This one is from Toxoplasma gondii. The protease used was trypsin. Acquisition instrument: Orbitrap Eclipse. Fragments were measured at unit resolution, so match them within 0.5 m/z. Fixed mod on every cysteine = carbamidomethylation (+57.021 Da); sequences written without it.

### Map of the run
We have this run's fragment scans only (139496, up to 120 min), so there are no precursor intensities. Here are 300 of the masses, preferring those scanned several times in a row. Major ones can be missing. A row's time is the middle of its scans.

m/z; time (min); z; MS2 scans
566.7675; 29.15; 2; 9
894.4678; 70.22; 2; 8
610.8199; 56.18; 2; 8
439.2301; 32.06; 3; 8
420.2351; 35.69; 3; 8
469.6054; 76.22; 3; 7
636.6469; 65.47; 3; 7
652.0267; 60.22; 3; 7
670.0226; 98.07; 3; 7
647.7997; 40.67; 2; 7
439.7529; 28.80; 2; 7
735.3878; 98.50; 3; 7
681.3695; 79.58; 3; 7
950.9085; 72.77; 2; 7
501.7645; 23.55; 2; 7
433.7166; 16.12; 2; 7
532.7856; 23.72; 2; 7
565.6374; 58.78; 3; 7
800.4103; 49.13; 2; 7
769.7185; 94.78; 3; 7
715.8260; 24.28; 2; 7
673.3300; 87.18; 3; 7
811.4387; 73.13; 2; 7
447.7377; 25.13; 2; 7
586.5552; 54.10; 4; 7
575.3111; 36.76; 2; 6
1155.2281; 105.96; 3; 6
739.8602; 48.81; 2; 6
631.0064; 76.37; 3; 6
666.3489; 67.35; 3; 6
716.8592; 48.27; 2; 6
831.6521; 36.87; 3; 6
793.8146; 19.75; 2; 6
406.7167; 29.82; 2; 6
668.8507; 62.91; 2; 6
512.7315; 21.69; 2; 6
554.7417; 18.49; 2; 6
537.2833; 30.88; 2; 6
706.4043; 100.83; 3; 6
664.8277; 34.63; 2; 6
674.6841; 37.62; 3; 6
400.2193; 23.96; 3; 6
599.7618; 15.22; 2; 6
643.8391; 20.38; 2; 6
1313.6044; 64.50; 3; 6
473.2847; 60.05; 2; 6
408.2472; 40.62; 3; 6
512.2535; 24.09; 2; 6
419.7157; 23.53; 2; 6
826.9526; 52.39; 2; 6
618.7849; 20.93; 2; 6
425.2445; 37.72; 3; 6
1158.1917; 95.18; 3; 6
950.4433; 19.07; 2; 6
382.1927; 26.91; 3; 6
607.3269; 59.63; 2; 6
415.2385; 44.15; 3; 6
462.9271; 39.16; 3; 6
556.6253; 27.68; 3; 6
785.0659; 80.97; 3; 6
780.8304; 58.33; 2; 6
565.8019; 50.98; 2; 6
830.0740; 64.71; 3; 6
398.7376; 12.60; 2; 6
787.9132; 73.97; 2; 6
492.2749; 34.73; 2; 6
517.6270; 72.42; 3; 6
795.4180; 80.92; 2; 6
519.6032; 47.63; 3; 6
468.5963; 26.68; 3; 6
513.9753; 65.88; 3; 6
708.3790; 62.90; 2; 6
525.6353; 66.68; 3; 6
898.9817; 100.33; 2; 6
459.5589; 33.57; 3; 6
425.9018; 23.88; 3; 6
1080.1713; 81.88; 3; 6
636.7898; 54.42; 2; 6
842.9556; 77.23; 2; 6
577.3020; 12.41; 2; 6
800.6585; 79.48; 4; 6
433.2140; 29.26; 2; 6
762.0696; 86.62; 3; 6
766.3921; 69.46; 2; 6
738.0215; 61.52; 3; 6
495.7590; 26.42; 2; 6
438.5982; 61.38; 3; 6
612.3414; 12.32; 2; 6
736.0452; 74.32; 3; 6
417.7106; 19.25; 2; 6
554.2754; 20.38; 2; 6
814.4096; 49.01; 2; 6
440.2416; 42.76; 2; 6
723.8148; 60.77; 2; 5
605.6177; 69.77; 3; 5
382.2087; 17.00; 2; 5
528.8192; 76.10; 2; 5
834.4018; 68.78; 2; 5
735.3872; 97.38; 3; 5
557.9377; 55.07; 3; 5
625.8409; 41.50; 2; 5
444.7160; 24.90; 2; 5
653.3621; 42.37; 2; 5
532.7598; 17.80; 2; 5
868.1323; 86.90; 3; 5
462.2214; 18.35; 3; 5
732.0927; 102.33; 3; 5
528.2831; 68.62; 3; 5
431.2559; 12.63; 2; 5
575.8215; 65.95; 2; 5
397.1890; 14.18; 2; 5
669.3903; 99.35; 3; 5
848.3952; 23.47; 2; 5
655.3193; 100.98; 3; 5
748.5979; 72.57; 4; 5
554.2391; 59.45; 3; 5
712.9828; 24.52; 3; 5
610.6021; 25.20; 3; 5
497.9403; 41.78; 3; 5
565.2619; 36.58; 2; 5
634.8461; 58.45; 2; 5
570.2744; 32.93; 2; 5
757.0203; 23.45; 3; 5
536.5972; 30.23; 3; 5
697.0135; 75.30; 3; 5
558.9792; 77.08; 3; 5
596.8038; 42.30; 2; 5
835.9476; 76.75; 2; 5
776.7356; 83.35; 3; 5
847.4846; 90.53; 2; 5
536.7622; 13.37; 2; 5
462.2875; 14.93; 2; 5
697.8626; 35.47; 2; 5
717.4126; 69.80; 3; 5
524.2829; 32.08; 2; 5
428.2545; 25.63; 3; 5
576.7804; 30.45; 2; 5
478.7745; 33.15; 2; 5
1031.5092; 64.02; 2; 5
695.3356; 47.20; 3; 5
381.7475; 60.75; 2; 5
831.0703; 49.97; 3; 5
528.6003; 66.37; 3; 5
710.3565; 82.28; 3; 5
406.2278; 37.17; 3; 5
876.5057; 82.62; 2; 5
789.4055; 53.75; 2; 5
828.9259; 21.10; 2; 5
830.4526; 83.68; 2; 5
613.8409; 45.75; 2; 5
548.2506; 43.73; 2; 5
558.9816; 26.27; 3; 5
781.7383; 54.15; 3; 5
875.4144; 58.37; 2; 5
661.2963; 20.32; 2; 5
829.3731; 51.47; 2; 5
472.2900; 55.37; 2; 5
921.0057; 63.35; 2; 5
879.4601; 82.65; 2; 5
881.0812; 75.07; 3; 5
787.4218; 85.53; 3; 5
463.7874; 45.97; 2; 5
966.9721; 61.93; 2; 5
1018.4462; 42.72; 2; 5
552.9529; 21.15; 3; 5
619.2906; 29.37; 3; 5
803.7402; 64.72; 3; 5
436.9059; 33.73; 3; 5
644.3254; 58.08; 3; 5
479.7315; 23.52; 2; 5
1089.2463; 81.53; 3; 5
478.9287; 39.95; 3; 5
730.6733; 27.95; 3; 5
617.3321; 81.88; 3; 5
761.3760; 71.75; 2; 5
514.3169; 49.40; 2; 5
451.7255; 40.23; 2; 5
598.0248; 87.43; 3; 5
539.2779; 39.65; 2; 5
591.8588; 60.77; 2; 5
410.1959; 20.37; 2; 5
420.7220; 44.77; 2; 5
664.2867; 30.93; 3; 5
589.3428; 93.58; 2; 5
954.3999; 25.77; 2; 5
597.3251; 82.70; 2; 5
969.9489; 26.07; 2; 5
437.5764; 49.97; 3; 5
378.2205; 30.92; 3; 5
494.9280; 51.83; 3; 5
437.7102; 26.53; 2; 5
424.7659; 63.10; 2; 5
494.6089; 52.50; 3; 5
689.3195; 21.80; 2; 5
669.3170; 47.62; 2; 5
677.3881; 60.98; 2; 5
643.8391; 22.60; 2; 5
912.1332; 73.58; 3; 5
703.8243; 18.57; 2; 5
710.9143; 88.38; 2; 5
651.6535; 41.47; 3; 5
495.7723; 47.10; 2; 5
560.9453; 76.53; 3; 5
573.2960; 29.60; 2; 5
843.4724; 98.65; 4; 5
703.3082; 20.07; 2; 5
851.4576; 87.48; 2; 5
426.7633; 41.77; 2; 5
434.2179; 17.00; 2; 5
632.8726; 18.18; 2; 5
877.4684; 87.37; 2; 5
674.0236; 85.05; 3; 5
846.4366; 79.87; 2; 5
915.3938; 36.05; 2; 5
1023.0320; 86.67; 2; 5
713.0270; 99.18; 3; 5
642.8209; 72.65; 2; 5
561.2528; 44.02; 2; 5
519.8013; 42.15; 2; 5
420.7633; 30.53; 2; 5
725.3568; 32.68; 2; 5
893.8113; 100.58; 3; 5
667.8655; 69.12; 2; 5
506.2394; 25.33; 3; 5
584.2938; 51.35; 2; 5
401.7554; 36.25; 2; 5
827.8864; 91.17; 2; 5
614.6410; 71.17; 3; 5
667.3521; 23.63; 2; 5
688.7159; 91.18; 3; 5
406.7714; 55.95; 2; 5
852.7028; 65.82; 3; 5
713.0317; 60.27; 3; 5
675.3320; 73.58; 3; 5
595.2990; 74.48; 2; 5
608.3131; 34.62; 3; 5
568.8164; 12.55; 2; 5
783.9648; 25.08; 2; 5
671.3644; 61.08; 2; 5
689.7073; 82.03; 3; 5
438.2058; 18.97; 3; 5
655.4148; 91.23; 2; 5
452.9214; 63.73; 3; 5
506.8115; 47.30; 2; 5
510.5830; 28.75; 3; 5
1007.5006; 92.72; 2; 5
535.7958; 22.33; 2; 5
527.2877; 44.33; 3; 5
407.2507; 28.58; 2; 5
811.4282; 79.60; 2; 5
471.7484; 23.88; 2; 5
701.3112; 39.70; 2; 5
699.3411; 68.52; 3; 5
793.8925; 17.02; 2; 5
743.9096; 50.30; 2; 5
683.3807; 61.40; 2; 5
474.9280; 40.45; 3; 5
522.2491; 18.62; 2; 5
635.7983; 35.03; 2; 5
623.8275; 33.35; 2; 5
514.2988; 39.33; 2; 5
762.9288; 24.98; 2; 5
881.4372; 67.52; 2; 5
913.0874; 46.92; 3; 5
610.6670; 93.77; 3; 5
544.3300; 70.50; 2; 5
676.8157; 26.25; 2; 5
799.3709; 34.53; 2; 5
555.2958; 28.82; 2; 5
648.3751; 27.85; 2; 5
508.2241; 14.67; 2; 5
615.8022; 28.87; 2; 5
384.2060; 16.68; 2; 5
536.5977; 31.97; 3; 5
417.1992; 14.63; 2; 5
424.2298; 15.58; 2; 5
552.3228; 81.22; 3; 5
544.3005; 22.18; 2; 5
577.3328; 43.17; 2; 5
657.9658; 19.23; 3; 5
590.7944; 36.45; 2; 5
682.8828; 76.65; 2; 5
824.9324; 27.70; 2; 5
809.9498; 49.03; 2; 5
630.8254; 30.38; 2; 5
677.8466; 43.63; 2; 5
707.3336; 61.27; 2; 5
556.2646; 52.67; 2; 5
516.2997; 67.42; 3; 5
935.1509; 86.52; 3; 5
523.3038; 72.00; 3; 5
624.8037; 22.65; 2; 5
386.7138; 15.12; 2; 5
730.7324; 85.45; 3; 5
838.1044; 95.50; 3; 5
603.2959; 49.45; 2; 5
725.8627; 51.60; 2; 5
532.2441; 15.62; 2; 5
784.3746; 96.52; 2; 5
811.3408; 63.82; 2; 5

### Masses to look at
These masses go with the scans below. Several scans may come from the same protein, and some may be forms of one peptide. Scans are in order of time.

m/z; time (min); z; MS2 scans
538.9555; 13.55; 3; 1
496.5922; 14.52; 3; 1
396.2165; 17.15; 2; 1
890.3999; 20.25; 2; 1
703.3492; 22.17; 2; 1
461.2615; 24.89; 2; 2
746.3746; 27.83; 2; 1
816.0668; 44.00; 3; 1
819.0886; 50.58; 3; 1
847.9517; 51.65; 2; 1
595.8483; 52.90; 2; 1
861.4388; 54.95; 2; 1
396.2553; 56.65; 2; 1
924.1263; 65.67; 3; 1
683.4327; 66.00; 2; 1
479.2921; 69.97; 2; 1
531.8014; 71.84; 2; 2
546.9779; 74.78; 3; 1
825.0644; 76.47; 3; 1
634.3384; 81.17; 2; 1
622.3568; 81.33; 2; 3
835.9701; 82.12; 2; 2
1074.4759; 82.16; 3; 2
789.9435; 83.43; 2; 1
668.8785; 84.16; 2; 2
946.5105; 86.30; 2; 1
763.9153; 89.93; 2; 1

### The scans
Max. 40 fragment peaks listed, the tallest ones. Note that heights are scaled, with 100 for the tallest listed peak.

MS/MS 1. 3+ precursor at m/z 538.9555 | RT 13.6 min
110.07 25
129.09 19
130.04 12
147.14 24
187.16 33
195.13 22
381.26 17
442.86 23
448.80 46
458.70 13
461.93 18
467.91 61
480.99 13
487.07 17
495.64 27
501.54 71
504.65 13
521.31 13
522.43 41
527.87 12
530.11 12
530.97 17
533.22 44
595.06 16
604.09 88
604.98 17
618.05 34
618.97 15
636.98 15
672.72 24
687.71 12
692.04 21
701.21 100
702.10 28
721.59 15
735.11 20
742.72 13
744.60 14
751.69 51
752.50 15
Sequences that fit:
#1 LTGHYAPRPSPGPHK [almost certain]
From: Ribosomal protein RPS4 (TGRH88_023100, A0A7J6KF30)
Interpreted peaks: 147.14 [y1+]; 381.26 [y3+]; 487.07 [y9++]; 522.43 [y10++]; 604.09 [y11++]; 672.72 [y12++]; 701.21 [y13++]; 467.91 [y13+++]; 751.69 [y14++]; 501.54 [y14+++]; 618.05 [b12++]; 735.11 [b14++]; 129.09 [y1-H2O+]; 187.16 [a2+]; 448.80 [b8++ or y12+++]; 533.22 [precursor-H2O+++]; 110.07 [imm(H)]

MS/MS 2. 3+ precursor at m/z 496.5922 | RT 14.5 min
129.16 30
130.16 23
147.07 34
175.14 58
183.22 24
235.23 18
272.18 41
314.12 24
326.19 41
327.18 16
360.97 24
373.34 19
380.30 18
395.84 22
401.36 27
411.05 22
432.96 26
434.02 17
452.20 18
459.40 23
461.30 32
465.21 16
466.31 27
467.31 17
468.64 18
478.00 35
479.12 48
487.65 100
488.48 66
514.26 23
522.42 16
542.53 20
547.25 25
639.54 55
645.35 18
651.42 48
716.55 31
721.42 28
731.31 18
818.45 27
Sequences that fit:
#1 LPPPHSAGPQTETR [more likely than not]
From: TPR repeat region protein (TGME49_258100, S8F102), if the peptide is right
Interpreted peaks: 175.14 [y1+]; 731.31 [y6+]; 639.54 [y12++]; 183.22 [a2+]; 542.53 [y10++ or b11++]

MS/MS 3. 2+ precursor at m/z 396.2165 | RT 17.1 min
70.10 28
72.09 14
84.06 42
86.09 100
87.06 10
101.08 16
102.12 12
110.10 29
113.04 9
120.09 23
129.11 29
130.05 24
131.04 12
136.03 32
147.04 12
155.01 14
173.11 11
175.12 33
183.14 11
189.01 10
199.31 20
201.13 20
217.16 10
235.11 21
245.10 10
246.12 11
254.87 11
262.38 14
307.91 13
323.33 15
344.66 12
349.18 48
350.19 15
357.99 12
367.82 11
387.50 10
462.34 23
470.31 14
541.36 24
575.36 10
Sequences that fit:
#1 ESLISSR [more likely than not]
#2 ESLLSSR [less likely]
Mass alone cannot separate the I and L versions.
From: DEAD/DEAH box helicase domain-containing protein (TGRH88_069890, A0A7J6K2T6)
Interpreted peaks, assuming the first: 175.12 [y1+]; 262.38 [y2+]; 349.18 [y3+]; 462.34 [y4+]; 575.36 [y5+]; 217.16 [b2+]; 189.01 [a2+]; 387.50 [precursor-H2O++]; 86.09 [imm(L/I)]; 350.19 [y3+ 13C]

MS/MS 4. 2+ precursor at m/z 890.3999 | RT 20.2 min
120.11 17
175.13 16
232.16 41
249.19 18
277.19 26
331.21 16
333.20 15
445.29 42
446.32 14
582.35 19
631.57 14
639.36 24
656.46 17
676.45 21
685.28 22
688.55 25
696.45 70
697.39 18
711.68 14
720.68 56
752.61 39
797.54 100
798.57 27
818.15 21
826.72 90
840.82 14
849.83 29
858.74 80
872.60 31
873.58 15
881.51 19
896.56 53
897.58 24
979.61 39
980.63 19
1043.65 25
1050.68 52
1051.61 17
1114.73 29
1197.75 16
Sequences that fit:
#1 FEAGNM[+15.9949]AM[+15.9949]VTGGHNVGR [almost certain]
From: Ribosomal protein RPS4 (TGRH88_023100, A0A7J6KF30)
Interpreted peaks: 175.13 [y1+]; 232.16 [y2+]; 331.21 [y3+]; 445.29 [y4+]; 582.35 [y5+]; 639.36 [y6+]; 696.45 [y7+]; 797.54 [y8+]; 896.56 [y9+]; 1043.65 [y10+]; 1114.73 [y11+]; 631.57 [y12++]; 688.55 [y13++]; 752.61 [y15++]; 277.19 [b2+]; 249.19 [a2+]; 881.51 [precursor-H2O++]; 446.32 [y4+ 13C]; 697.39 [y7+ 13C]; 798.57 [y8+ 13C]; 897.58 [y9+ 13C]

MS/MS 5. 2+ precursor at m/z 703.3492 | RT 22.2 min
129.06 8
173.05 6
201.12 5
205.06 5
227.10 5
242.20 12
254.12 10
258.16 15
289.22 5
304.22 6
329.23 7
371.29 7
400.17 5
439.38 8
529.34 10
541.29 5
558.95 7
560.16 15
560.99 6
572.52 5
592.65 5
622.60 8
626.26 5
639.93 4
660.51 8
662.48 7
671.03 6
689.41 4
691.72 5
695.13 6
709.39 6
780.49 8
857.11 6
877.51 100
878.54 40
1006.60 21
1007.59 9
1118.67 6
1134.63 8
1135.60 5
Sequences that fit:
#1 ASLQEPASSVSSSR [highly likely]
From: Uncharacterized protein (TGME49_227320, S8EUV1)
Interpreted peaks: 622.60 [y6+]; 709.39 [y7+]; 780.49 [y8+]; 877.51 [y9+]; 439.38 [y9++]; 1006.60 [y10+]; 1134.63 [y11+]; 400.17 [b4+]; 529.34 [b5+]; 626.26 [b6+]; 558.95 [y11-H2O++]; 254.12 [b3-H2O+]; 878.54 [y9+ 13C]; 1007.59 [y10+ 13C]; 1135.60 [y11+ 13C]

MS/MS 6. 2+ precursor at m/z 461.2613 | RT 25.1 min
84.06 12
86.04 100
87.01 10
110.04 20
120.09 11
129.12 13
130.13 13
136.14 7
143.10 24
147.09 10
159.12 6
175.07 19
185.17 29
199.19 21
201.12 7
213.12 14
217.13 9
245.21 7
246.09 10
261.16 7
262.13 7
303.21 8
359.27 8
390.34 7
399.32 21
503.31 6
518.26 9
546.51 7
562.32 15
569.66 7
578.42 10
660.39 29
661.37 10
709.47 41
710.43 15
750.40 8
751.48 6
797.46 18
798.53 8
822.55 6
Sequences that fit: unknown

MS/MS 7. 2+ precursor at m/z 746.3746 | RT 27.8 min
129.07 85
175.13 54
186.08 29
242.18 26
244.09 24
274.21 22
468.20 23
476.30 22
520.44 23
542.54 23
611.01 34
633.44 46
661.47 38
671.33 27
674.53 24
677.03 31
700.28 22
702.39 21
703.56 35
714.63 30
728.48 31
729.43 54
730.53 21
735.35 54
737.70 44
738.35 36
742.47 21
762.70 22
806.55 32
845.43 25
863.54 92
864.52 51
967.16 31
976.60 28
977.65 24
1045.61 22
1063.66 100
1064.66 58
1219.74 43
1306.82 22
Sequences that fit:
#1 NASGVSLGASTATAER [almost certain]
From: PWWP domain-containing protein (TGME49_225890, S8EXH4)
Interpreted peaks: 175.13 [y1+]; 476.30 [y4+]; 735.35 [y7+]; 806.55 [y8+]; 863.54 [y9+]; 976.60 [y10+]; 1063.66 [y11+]; 1219.74 [y13+]; 1306.82 [y14+]; 186.08 [b2+]; 845.43 [y9-H2O+]; 1045.61 [y11-H2O+]; 737.70 [precursor-H2O++]; 864.52 [y9+ 13C]; 1064.66 [y11+ 13C]

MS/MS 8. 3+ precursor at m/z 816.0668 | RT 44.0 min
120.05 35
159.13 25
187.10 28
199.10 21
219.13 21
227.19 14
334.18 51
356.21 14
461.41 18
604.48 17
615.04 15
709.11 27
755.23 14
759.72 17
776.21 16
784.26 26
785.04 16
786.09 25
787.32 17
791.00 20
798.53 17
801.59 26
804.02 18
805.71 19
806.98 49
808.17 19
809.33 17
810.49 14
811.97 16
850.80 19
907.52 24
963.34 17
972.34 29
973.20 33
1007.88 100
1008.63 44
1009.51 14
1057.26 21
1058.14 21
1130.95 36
Sequences that fit:
#1 SVFVAENEDEVRPQAQADSQVK [highly likely]
From: DEAD/DEAH box helicase domain-containing protein (TGRH88_069890, A0A7J6K2T6)
Interpreted peaks: 461.41 [y4+]; 786.09 [y14++]; 850.80 [y15++]; 907.52 [y16++]; 972.34 [y17++]; 1007.88 [y18++]; 1057.26 [y19++]; 1130.95 [y20++]; 187.10 [b2+]; 334.18 [b3+]; 356.21 [y3-H2O+]; 159.13 [a2+]; 120.05 [imm(F)]

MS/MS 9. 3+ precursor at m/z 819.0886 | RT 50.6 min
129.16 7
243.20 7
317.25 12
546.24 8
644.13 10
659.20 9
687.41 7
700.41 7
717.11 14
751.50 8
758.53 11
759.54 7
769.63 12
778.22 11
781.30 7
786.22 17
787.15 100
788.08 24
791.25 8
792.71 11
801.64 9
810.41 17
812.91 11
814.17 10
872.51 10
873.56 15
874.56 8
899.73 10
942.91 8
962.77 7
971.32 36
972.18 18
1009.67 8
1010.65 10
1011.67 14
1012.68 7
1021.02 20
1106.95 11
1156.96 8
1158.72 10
Sequences that fit:
#1 LETAVGSGTGVGSGPENRIPEEVAK isolated at M+1 [more likely than not]
From: PWWP domain-containing protein (TGME49_225890, S8EXH4), if the peptide is right
Interpreted peaks: 317.25 [y3+]; 791.25 [y15++]; 942.91 [y19++]; 971.32 [y20++]; 1021.02 [y21++]; 1106.95 [y23++]; 781.30 [y24+++]; 243.20 [b2+]; 873.56 [b10+]; 700.41 [b16++]; 129.16 [y1-H2O+]; 687.41 [a8+]; 1011.67 [y21-H2O++ or b12-H2O+]; 812.91 [precursor-H2O+++]; 874.56 [b10+ 13C]

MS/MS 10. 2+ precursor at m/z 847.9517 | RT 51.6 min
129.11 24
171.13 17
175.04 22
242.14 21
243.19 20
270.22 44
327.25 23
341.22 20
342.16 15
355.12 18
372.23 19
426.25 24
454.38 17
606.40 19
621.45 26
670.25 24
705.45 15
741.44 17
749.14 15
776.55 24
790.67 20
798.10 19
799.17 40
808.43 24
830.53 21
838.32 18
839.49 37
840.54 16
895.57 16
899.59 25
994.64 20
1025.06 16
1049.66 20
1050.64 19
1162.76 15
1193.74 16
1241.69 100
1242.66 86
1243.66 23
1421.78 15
Sequences that fit:
#1 GLVLAPASSPATEEAGPK [highly likely]
From: PWWP domain-containing protein (TGME49_225890, S8EXH4)
Interpreted peaks: 372.23 [y4+]; 899.59 [y9+]; 1241.69 [y13+]; 621.45 [y13++]; 171.13 [b2+]; 270.22 [b3+]; 454.38 [b5+]; 129.11 [y1-H2O+]; 242.14 [a3+]; 426.25 [a5+]; 1242.66 [y13+ 13C]

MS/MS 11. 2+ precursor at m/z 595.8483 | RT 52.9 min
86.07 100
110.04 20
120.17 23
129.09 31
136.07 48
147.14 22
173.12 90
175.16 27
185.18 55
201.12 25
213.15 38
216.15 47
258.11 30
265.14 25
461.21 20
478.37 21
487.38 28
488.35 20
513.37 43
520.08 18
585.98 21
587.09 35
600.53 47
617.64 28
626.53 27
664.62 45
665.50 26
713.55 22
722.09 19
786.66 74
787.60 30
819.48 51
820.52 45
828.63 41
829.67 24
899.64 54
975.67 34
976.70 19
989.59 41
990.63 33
Sequences that fit:
#1 TNFDIIALRK [almost certain]
From: Chaperone clp, putative (TGME49_302000, S8EMK0)
Interpreted peaks: 147.14 [y1+]; 487.38 [y4+]; 600.53 [y5+]; 713.55 [y6+]; 828.63 [y7+]; 975.67 [y8+]; 216.15 [b2+]; 478.37 [b4+]; 129.09 [y1-H2O+]; 461.21 [b4-NH3+]; 587.09 [precursor-H2O++]; 86.07 [imm(L/I)]; 120.17 [imm(F)]; 829.67 [y7+ 13C]; 976.70 [y8+ 13C]

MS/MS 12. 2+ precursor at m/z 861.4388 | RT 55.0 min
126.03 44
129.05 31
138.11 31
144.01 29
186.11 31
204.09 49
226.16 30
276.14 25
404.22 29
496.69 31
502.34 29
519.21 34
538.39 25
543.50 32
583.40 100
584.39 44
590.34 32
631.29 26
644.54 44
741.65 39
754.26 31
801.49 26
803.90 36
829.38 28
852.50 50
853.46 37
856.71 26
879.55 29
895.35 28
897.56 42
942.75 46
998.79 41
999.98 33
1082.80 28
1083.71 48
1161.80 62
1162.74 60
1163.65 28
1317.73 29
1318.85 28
Sequences that fit:
#1 M[+15.9949]QQGVYTAQDPLVVR isolated at M+1 [almost certain]
From: DEAD/DEAH box helicase domain-containing protein (TGRH88_069890, A0A7J6K2T6)
Interpreted peaks: 583.40 [y5+]; 897.56 [y8+]; 998.79 [y9+]; 1161.80 [y10+]; 631.29 [y11++]; 1317.73 [y12+]; 276.14 [b2+]; 404.22 [b3+]; 895.35 [b8+]; 879.55 [y8-H2O+]; 584.39 [y5+ 13C]; 1318.85 [y12+ 13C]

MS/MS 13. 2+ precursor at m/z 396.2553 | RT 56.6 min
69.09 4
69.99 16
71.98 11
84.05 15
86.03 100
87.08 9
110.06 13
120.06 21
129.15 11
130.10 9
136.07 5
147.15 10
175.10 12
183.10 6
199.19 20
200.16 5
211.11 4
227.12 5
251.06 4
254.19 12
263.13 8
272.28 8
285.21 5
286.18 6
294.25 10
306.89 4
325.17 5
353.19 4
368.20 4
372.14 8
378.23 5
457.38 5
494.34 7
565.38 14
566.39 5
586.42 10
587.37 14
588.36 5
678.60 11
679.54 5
Sequences that fit:
#1 ILASLFK [about even]
#2 LLASLFK [about even]
Mass alone cannot separate the I and L versions.
From: Chaperone clp, putative (TGME49_302000, S8EMK0)
Interpreted peaks, assuming the first: 147.15 [y1+]; 294.25 [y2+]; 494.34 [y4+]; 565.38 [y5+]; 678.60 [y6+]; 227.12 [b2+]; 129.15 [y1-H2O+]; 199.19 [a2+]; 120.06 [imm(F)]; 566.39 [y5+ 13C]; 679.54 [y6+ 13C]

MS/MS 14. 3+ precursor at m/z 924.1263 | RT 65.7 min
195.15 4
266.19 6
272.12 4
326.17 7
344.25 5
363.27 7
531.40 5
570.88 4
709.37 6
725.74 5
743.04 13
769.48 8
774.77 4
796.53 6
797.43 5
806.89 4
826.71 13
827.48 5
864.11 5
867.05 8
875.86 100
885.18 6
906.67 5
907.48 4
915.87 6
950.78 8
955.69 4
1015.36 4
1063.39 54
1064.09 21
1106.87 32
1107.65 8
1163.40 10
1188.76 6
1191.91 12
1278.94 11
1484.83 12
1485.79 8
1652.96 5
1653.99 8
Sequences that fit:
#1 LTSSGLSPQSSLYGASPRPDFSSVSSR [highly likely]
From: Uncharacterized protein (TGME49_227320, S8EUV1)
Interpreted peaks: 769.48 [y7+]; 806.89 [y15++]; 950.78 [y18++]; 1063.39 [y20++]; 1106.87 [y21++]; 1163.40 [y22++]; 1191.91 [y23++]; 1278.94 [y25++]; 195.15 [b4++]; 531.40 [a6+]

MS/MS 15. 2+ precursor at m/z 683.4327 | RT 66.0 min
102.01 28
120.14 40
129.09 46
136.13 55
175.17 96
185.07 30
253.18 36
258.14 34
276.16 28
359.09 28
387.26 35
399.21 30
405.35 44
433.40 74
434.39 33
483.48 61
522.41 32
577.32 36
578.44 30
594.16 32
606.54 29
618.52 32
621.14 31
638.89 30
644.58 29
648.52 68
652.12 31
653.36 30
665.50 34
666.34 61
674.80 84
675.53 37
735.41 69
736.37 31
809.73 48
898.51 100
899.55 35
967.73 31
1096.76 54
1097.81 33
Sequences that fit:
#1 LRESAPLVVLLR [almost certain]
From: Ribosomal protein RPS4 (TGRH88_023100, A0A7J6KF30)
Interpreted peaks: 175.17 [y1+]; 809.73 [y7+]; 405.35 [y7++]; 967.73 [y9+]; 1096.76 [y10+]; 399.21 [b3+]; 253.18 [b2-NH3+]; 674.80 [precursor-H2O++]; 1097.81 [y10+ 13C]

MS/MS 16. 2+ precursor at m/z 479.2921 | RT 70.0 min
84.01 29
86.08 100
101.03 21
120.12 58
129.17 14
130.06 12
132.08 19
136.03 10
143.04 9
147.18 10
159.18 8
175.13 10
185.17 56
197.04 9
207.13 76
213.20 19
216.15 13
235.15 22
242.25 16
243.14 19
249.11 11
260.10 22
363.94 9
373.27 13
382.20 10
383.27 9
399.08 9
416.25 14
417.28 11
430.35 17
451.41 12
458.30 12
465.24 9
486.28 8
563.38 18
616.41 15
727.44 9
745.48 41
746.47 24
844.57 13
Sequences that fit:
#1 LVEWGLLK [almost certain]
From: DEAD/DEAH box helicase domain-containing protein (TGRH88_069890, A0A7J6K2T6)
Interpreted peaks: 147.18 [y1+]; 260.10 [y2+]; 373.27 [y3+]; 430.35 [y4+]; 616.41 [y5+]; 745.48 [y6+]; 844.57 [y7+]; 213.20 [b2+]; 129.17 [y1-H2O+]; 242.25 [y2-H2O+]; 727.44 [y6-H2O+]; 185.17 [a2+]; 159.18 [imm(W)]; 746.47 [y6+ 13C]

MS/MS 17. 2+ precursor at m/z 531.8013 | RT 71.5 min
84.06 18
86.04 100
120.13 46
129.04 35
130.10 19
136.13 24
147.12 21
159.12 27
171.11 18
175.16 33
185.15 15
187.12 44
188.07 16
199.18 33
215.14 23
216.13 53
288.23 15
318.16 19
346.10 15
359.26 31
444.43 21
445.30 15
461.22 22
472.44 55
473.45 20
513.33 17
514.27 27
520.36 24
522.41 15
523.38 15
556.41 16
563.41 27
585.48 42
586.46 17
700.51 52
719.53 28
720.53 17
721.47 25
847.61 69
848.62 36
Against scan 11, this peptide measures about 128.09 Da lighter. Shared peaks include that scan's b2+. Moved by the same mass: that scan's y4+ to 359.26 (y3+ here), y5+ to 472.44 (y4+ here), y6+ to 585.48 (y5+ here), y7+ to 700.51 (y6+ here), y8+ to 847.61 (y7+ here).
Sequences that fit:
#1 TNFDIIALR [almost certain]
From: Chaperone clp, putative (TGME49_302000, S8EMK0)
Interpreted peaks: 175.16 [y1+]; 288.23 [y2+]; 359.26 [y3+]; 472.44 [y4+]; 585.48 [y5+]; 700.51 [y6+]; 847.61 [y7+]; 216.13 [b2+]; 199.18 [b2-NH3+]; 461.22 [b4-NH3+]; 86.04 [imm(L/I)]; 120.13 [imm(F)]; 473.45 [y4+ 13C]; 586.46 [y5+ 13C]; 848.62 [y7+ 13C]

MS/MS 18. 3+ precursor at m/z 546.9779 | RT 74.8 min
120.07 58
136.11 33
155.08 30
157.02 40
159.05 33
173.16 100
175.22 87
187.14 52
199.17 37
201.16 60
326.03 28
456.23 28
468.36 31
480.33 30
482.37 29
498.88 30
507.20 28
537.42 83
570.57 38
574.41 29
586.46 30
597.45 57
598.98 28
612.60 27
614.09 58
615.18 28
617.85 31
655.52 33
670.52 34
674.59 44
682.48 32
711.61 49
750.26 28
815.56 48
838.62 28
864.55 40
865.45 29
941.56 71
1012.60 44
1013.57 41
Sequences that fit:
#1 LSVLTLAGDSSLGLHR [almost certain]
From: DEAD/DEAH box helicase domain-containing protein (TGRH88_069890, A0A7J6K2T6)
Interpreted peaks: 175.22 [y1+]; 482.37 [y4+]; 682.48 [y6+]; 941.56 [y9+]; 1012.60 [y10+]; 507.20 [y10++]; 614.09 [y12++]; 670.52 [y13++]; 480.33 [y14+++]; 201.16 [b2+]; 570.57 [b12-H2O++]; 598.98 [b13-H2O++]; 655.52 [b14-H2O++]; 173.16 [a2+]

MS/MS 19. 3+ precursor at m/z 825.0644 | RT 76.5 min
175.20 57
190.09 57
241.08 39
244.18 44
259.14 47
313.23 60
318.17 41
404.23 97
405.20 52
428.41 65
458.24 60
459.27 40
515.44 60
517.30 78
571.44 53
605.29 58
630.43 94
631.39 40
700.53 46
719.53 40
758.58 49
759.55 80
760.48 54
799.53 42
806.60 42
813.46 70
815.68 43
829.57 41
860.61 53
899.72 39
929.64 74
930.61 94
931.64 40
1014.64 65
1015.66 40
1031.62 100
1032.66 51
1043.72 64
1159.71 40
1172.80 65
Sequences that fit: no confident match

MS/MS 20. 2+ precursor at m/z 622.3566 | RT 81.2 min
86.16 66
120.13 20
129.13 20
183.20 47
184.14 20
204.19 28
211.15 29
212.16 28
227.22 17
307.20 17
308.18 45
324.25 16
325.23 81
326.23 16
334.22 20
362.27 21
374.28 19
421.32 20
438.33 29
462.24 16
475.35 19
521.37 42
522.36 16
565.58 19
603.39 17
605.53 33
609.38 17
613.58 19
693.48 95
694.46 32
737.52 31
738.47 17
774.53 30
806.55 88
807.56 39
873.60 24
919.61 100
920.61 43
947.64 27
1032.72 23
Sequences that fit:
#1 NPILLGDFGIGK [almost certain]
From: Chaperone clp, putative (TGME49_302000, S8EMK0)
Interpreted peaks: 204.19 [y2+]; 374.28 [y4+]; 521.37 [y5+]; 693.48 [y7+]; 806.55 [y8+]; 919.61 [y9+]; 1032.72 [y10+]; 565.58 [y11++]; 212.16 [b2+]; 325.23 [b3+]; 438.33 [b4+]; 129.13 [y1-H2O+]; 307.20 [b3-H2O+]; 308.18 [b3-NH3+]; 421.32 [b4-NH3+]; 613.58 [precursor-H2O++]; 86.16 [imm(L/I)]; 120.13 [imm(F)]; 522.36 [y5+ 13C]; 694.46 [y7+ 13C]; 807.56 [y8+ 13C]; 920.61 [y9+ 13C]

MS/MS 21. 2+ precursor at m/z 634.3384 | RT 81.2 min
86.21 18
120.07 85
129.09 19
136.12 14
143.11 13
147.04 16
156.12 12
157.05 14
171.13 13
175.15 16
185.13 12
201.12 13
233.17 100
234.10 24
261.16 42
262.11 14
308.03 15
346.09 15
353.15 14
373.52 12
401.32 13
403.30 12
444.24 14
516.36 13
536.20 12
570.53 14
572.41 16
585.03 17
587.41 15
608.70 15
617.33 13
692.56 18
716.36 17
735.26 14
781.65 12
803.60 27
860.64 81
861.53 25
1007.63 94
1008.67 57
Sequences that fit:
#1 FLFGSEADLIR [almost certain]
From: Chaperone clp, putative (TGME49_302000, S8EMK0)
Interpreted peaks: 175.15 [y1+]; 401.32 [y3+]; 516.36 [y4+]; 587.41 [y5+]; 716.36 [y6+]; 803.60 [y7+]; 860.64 [y8+]; 1007.63 [y9+]; 261.16 [b2+]; 157.05 [y1-H2O+]; 233.17 [a2+]; 86.21 [imm(L/I)]; 861.53 [y8+ 13C]; 1008.67 [y9+ 13C]

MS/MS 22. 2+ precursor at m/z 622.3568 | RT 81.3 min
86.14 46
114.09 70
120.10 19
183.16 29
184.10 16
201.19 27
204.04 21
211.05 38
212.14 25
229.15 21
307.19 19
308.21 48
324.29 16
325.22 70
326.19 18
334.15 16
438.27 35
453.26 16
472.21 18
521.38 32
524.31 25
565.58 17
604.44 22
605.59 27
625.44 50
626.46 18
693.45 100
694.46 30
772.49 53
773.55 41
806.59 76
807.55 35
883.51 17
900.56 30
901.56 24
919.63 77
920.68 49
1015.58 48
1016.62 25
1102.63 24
Same precursor as scan 20 and at about the same time. The peaks in common include scan 20's b2+, b3+, b4+, y5+, y7+, y8+, y9+ and y11++.
Sequences that fit:
#1 NPILLGDFGIGK [almost certain]
From: Chaperone clp, putative (TGME49_302000, S8EMK0)
Interpreted peaks: 521.38 [y5+]; 693.45 [y7+]; 806.59 [y8+]; 919.63 [y9+]; 565.58 [y11++]; 212.14 [b2+]; 325.22 [b3+]; 438.27 [b4+]; 307.19 [b3-H2O+]; 308.21 [b3-NH3+]; 86.14 [imm(L/I)]; 120.10 [imm(F)]; 694.46 [y7+ 13C]; 807.55 [y8+ 13C]; 920.68 [y9+ 13C]

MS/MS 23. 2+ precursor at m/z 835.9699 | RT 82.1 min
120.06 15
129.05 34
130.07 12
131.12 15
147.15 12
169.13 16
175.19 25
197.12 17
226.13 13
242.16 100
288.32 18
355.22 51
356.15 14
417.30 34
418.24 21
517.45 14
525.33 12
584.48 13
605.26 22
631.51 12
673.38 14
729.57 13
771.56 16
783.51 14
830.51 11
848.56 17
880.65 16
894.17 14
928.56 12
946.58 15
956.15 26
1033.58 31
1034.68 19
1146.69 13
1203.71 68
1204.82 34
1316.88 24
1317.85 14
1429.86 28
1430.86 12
Sequences that fit:
#1 LQLIGLSNNITDIEK [almost certain]
From: Chaperone clp, putative (TGME49_302000, S8EMK0)
Interpreted peaks: 147.15 [y1+]; 605.26 [y5+]; 946.58 [y8+]; 1033.58 [y9+]; 517.45 [y9++]; 1146.69 [y10+]; 1203.71 [y11+]; 1316.88 [y12+]; 1429.86 [y13+]; 242.16 [b2+]; 355.22 [b3+]; 525.33 [b5+]; 129.05 [y1-H2O+]; 928.56 [y8-H2O+]; 356.15 [b3+ 13C]; 1034.68 [y9+ 13C]; 1204.82 [y11+ 13C]; 1317.85 [y12+ 13C]; 1430.86 [y13+ 13C]

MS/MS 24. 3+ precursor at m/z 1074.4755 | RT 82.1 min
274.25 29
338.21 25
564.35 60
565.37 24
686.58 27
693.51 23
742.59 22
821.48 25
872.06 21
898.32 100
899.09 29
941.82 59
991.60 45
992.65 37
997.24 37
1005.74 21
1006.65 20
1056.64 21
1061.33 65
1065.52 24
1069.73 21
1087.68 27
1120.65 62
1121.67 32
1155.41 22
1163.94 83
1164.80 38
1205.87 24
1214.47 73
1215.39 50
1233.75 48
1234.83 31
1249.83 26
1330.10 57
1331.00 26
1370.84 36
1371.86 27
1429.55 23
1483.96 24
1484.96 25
Sequences that fit:
#1 DWGGM[+15.9949]CATGMQQSPVDLHIEGLQEPEYR isolated at M+1 [highly likely]
From: Alpha-carbonic anhydrase domain-containing protein (TGME49_297070, S8FBC4)
Interpreted peaks: 338.21 [y2+]; 564.35 [y4+]; 693.51 [y5+]; 821.48 [y6+]; 991.60 [y8+]; 1120.65 [y9+]; 1233.75 [y10+]; 1370.84 [y11+]; 1483.96 [y12+]; 742.59 [y12++]; 898.32 [y15++]; 941.82 [y16++]; 1005.74 [y17++]; 1069.73 [y18++]; 1163.94 [y20++]; 1214.47 [y21++]; 1249.83 [y22++]; 1330.10 [y23++]; 1065.52 [b10-H2O+]; 274.25 [a2+]; 565.37 [y4+ 13C]; 1121.67 [y9+ 13C]; 1234.83 [y10+ 13C]; 1371.86 [y11+ 13C]; 1484.96 [y12+ 13C]

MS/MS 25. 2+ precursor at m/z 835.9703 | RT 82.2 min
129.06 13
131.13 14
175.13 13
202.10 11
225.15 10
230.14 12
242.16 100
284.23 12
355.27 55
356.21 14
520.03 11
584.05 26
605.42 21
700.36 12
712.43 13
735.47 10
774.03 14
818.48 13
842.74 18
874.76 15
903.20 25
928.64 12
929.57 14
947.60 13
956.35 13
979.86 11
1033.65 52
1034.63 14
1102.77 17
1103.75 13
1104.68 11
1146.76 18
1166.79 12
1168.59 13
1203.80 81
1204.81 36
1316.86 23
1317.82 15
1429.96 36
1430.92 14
The same precursor as scan 23 and at about the same time. Shared peaks include scan 23's b2+, b3+, y5+, y9+, y10+, y11+, y12+ and y13+.
Sequences that fit:
#1 LQLIGLSNNITDIEK [highly likely]
From: Chaperone clp, putative (TGME49_302000, S8EMK0)
Interpreted peaks: 605.42 [y5+]; 1033.65 [y9+]; 1146.76 [y10+]; 1203.80 [y11+]; 1316.86 [y12+]; 1429.96 [y13+]; 242.16 [b2+]; 355.27 [b3+]; 928.64 [y8-H2O+]; 929.57 [y8-NH3+]; 225.15 [b2-NH3+]; 356.21 [b3+ 13C]; 1034.63 [y9+ 13C]; 1204.81 [y11+ 13C]; 1317.82 [y12+ 13C]; 1430.92 [y13+ 13C]

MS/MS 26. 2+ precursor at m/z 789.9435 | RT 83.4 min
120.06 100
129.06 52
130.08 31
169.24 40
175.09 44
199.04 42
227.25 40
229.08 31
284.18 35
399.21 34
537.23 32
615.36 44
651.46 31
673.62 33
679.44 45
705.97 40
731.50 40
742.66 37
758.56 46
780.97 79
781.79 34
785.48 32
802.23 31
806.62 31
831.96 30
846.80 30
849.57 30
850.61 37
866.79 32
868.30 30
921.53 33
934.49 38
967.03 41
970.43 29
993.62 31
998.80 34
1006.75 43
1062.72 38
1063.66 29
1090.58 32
Sequences that fit:
#1 KPFTVLLFDEIEK [about even]
From: Chaperone clp, putative (TGME49_302000, S8EMK0), if the peptide is right
Interpreted peaks: 1006.75 [y8+]; 129.06 [y1-H2O+]; 780.97 [precursor-H2O++]; 120.06 [imm(F)]

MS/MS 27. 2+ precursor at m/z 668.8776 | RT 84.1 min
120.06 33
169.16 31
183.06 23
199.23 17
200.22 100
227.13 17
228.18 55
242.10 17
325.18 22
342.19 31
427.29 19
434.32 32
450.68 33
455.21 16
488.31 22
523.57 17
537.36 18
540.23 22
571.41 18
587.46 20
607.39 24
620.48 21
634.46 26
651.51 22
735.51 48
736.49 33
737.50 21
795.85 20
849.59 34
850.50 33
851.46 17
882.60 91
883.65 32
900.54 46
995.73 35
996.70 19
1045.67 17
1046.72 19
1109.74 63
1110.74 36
Sequences that fit:
#1 NLNLFTSISSLK [almost certain]
From: Chaperone clp, putative (TGME49_302000, S8EMK0)
Interpreted peaks: 434.32 [y4+]; 634.46 [y6+]; 735.51 [y7+]; 882.60 [y8+]; 995.73 [y9+]; 1109.74 [y10+]; 228.18 [b2+]; 342.19 [b3+]; 455.21 [b4+]; 325.18 [b3-NH3+]; 200.22 [a2+]; 427.29 [a4+]; 120.06 [imm(F)]; 883.65 [y8+ 13C]; 996.70 [y9+ 13C]; 1110.74 [y10+ 13C]

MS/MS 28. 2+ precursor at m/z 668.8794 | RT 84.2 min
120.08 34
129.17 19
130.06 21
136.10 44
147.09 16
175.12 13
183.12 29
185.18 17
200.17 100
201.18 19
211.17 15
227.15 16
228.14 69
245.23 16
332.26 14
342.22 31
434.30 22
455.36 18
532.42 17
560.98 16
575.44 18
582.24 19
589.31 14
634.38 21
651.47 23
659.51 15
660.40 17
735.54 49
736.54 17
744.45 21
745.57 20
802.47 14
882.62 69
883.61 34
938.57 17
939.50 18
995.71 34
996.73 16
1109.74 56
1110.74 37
Same precursor as scan 27 and at about the same time. The peaks in common include scan 27's b3+, b4+, y4+, y6+, y7+, y8+, y9+ and y10+.
Sequences that fit:
#1 NLNLFTSISSLK [almost certain]
From: Chaperone clp, putative (TGME49_302000, S8EMK0)
Interpreted peaks: 147.09 [y1+]; 434.30 [y4+]; 634.38 [y6+]; 735.54 [y7+]; 882.62 [y8+]; 995.71 [y9+]; 1109.74 [y10+]; 228.14 [b2+]; 342.22 [b3+]; 455.36 [b4+]; 129.17 [y1-H2O+]; 211.17 [b2-NH3+]; 200.17 [a2+]; 120.08 [imm(F)]; 736.54 [y7+ 13C]; 883.61 [y8+ 13C]; 996.73 [y9+ 13C]; 1110.74 [y10+ 13C]

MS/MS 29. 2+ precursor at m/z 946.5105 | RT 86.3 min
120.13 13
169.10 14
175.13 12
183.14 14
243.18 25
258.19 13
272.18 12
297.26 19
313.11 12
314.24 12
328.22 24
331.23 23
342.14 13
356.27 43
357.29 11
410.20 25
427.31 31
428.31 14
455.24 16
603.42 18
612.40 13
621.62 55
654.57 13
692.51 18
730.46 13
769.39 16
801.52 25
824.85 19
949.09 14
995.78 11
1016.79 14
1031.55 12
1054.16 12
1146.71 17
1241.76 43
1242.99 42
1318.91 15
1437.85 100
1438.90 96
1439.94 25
Sequences that fit:
#1 GGGALVPVPIDDSPDLLTR [highly likely]
From: Uncharacterized protein (TGME49_227320, S8EUV1)
Interpreted peaks: 175.13 [y1+]; 801.52 [y7+]; 1031.55 [y9+]; 1241.76 [y11+]; 621.62 [y11++]; 1437.85 [y13+]; 243.18 [b4+]; 356.27 [b5+]; 455.24 [b6+]; 258.19 [y2-H2O+]; 612.40 [y11-H2O++]; 730.46 [b9-H2O+]; 328.22 [a5+]; 427.31 [a6+]; 357.29 [b5+ 13C]; 1438.90 [y13+ 13C]

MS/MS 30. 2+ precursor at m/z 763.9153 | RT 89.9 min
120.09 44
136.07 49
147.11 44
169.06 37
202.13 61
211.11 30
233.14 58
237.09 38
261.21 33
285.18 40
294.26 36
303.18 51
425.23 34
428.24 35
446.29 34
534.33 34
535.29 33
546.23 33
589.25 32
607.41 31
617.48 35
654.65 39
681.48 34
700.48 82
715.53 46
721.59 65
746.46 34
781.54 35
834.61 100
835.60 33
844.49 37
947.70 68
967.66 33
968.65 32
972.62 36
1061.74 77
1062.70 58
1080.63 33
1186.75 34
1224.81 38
Sequences that fit:
#1 SNTYNLINSIIFK [almost certain]
From: Chaperone clp, putative (TGME49_302000, S8EMK0)
Interpreted peaks: 147.11 [y1+]; 294.26 [y2+]; 607.41 [y5+]; 721.59 [y6+]; 834.61 [y7+]; 947.70 [y8+]; 1061.74 [y9+]; 1224.81 [y10+]; 202.13 [b2+]; 303.18 [b3+]; 285.18 [b3-H2O+]; 120.09 [imm(F)]; 136.07 [imm(Y)]; 835.60 [y7+ 13C]; 1062.70 [y9+ 13C]

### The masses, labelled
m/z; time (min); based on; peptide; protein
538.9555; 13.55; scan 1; LTGHYAPRPSPGPHK; Ribosomal protein RPS4 (A0A7J6KF30)
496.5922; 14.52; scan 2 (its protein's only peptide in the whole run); LPPPHSAGPQTETR (uncertain); TPR repeat region protein (S8F102), if the peptide is right (rests on one peptide)
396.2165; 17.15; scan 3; ESLISSR (I or L uncertain); DEAD/DEAH box helicase domain-containing protein (A0A7J6K2T6)
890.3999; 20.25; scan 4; FEAGNM[+15.9949]AM[+15.9949]VTGGHNVGR; Ribosomal protein RPS4 (A0A7J6KF30)
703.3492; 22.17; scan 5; ASLQEPASSVSSSR; Uncharacterized protein (S8EUV1)
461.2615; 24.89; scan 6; unassigned; -
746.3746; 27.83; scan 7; NASGVSLGASTATAER; PWWP domain-containing protein (S8EXH4)
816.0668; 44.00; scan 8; SVFVAENEDEVRPQAQADSQVK; DEAD/DEAH box helicase domain-containing protein (A0A7J6K2T6)
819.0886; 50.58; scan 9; LETAVGSGTGVGSGPENRIPEEVAK isolated at M+1 (uncertain); PWWP domain-containing protein (S8EXH4), if the peptide is right
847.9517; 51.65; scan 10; GLVLAPASSPATEEAGPK; PWWP domain-containing protein (S8EXH4)
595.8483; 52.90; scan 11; TNFDIIALRK; Chaperone clp, putative (S8EMK0)
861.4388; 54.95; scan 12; M[+15.9949]QQGVYTAQDPLVVR isolated at M+1; DEAD/DEAH box helicase domain-containing protein (A0A7J6K2T6)
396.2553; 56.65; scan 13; ILASLFK (I or L uncertain); Chaperone clp, putative (S8EMK0)
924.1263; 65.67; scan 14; LTSSGLSPQSSLYGASPRPDFSSVSSR; Uncharacterized protein (S8EUV1)
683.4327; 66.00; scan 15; LRESAPLVVLLR; Ribosomal protein RPS4 (A0A7J6KF30)
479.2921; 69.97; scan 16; LVEWGLLK; DEAD/DEAH box helicase domain-containing protein (A0A7J6K2T6)
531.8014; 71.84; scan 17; TNFDIIALR; Chaperone clp, putative (S8EMK0)
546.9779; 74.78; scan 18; LSVLTLAGDSSLGLHR; DEAD/DEAH box helicase domain-containing protein (A0A7J6K2T6)
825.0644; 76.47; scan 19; unassigned; -
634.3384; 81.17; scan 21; FLFGSEADLIR; Chaperone clp, putative (S8EMK0)
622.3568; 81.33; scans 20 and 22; NPILLGDFGIGK; Chaperone clp, putative (S8EMK0)
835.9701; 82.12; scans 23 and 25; LQLIGLSNNITDIEK; Chaperone clp, putative (S8EMK0)
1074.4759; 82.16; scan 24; DWGGM[+15.9949]CATGMQQSPVDLHIEGLQEPEYR isolated at M+1; Alpha-carbonic anhydrase domain-containing protein (S8FBC4)
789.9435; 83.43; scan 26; KPFTVLLFDEIEK (uncertain); Chaperone clp, putative (S8EMK0), if the peptide is right
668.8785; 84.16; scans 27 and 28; NLNLFTSISSLK; Chaperone clp, putative (S8EMK0)
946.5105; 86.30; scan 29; GGGALVPVPIDDSPDLLTR; Uncharacterized protein (S8EUV1)
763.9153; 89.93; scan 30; SNTYNLINSIIFK; Chaperone clp, putative (S8EMK0)

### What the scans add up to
- Scans 1, 4 and 15: 3 peptides of Ribosomal protein RPS4 (TGRH88_023100, A0A7J6KF30). These scans cover residues 72-98 and 224-240 of its 312 residues.
- Scans 3, 8, 12, 16 and 18: 5 peptides of DEAD/DEAH box helicase domain-containing protein (TGRH88_069890, A0A7J6K2T6). These scans cover residues 198-204, 664-678, 1074-1095, 1399-1414 and 1436-1443 of its 1841 residues.
- Scans 5, 14 and 29: 3 peptides of Uncharacterized protein (TGME49_227320, S8EUV1). These scans cover residues 615-633, 690-716 and 805-818 of its 1231 residues.
- Scans 7 and 10: 2 peptides of PWWP domain-containing protein (TGME49_225890, S8EXH4). These scans cover residues 667-684 and 902-917 of its 2114 residues. Scan 9 may belong here too.
- Scans 11, 13, 17, 20, 21, 22, 23, 25, 27, 28 and 30: 8 peptides of Chaperone clp, putative (TGME49_302000, S8EMK0). These scans cover residues 2-13, 27-33, 130-142, 190-201, 300-314, 436-445 and 502-512 of its 754 residues. Scan 26 may belong here too.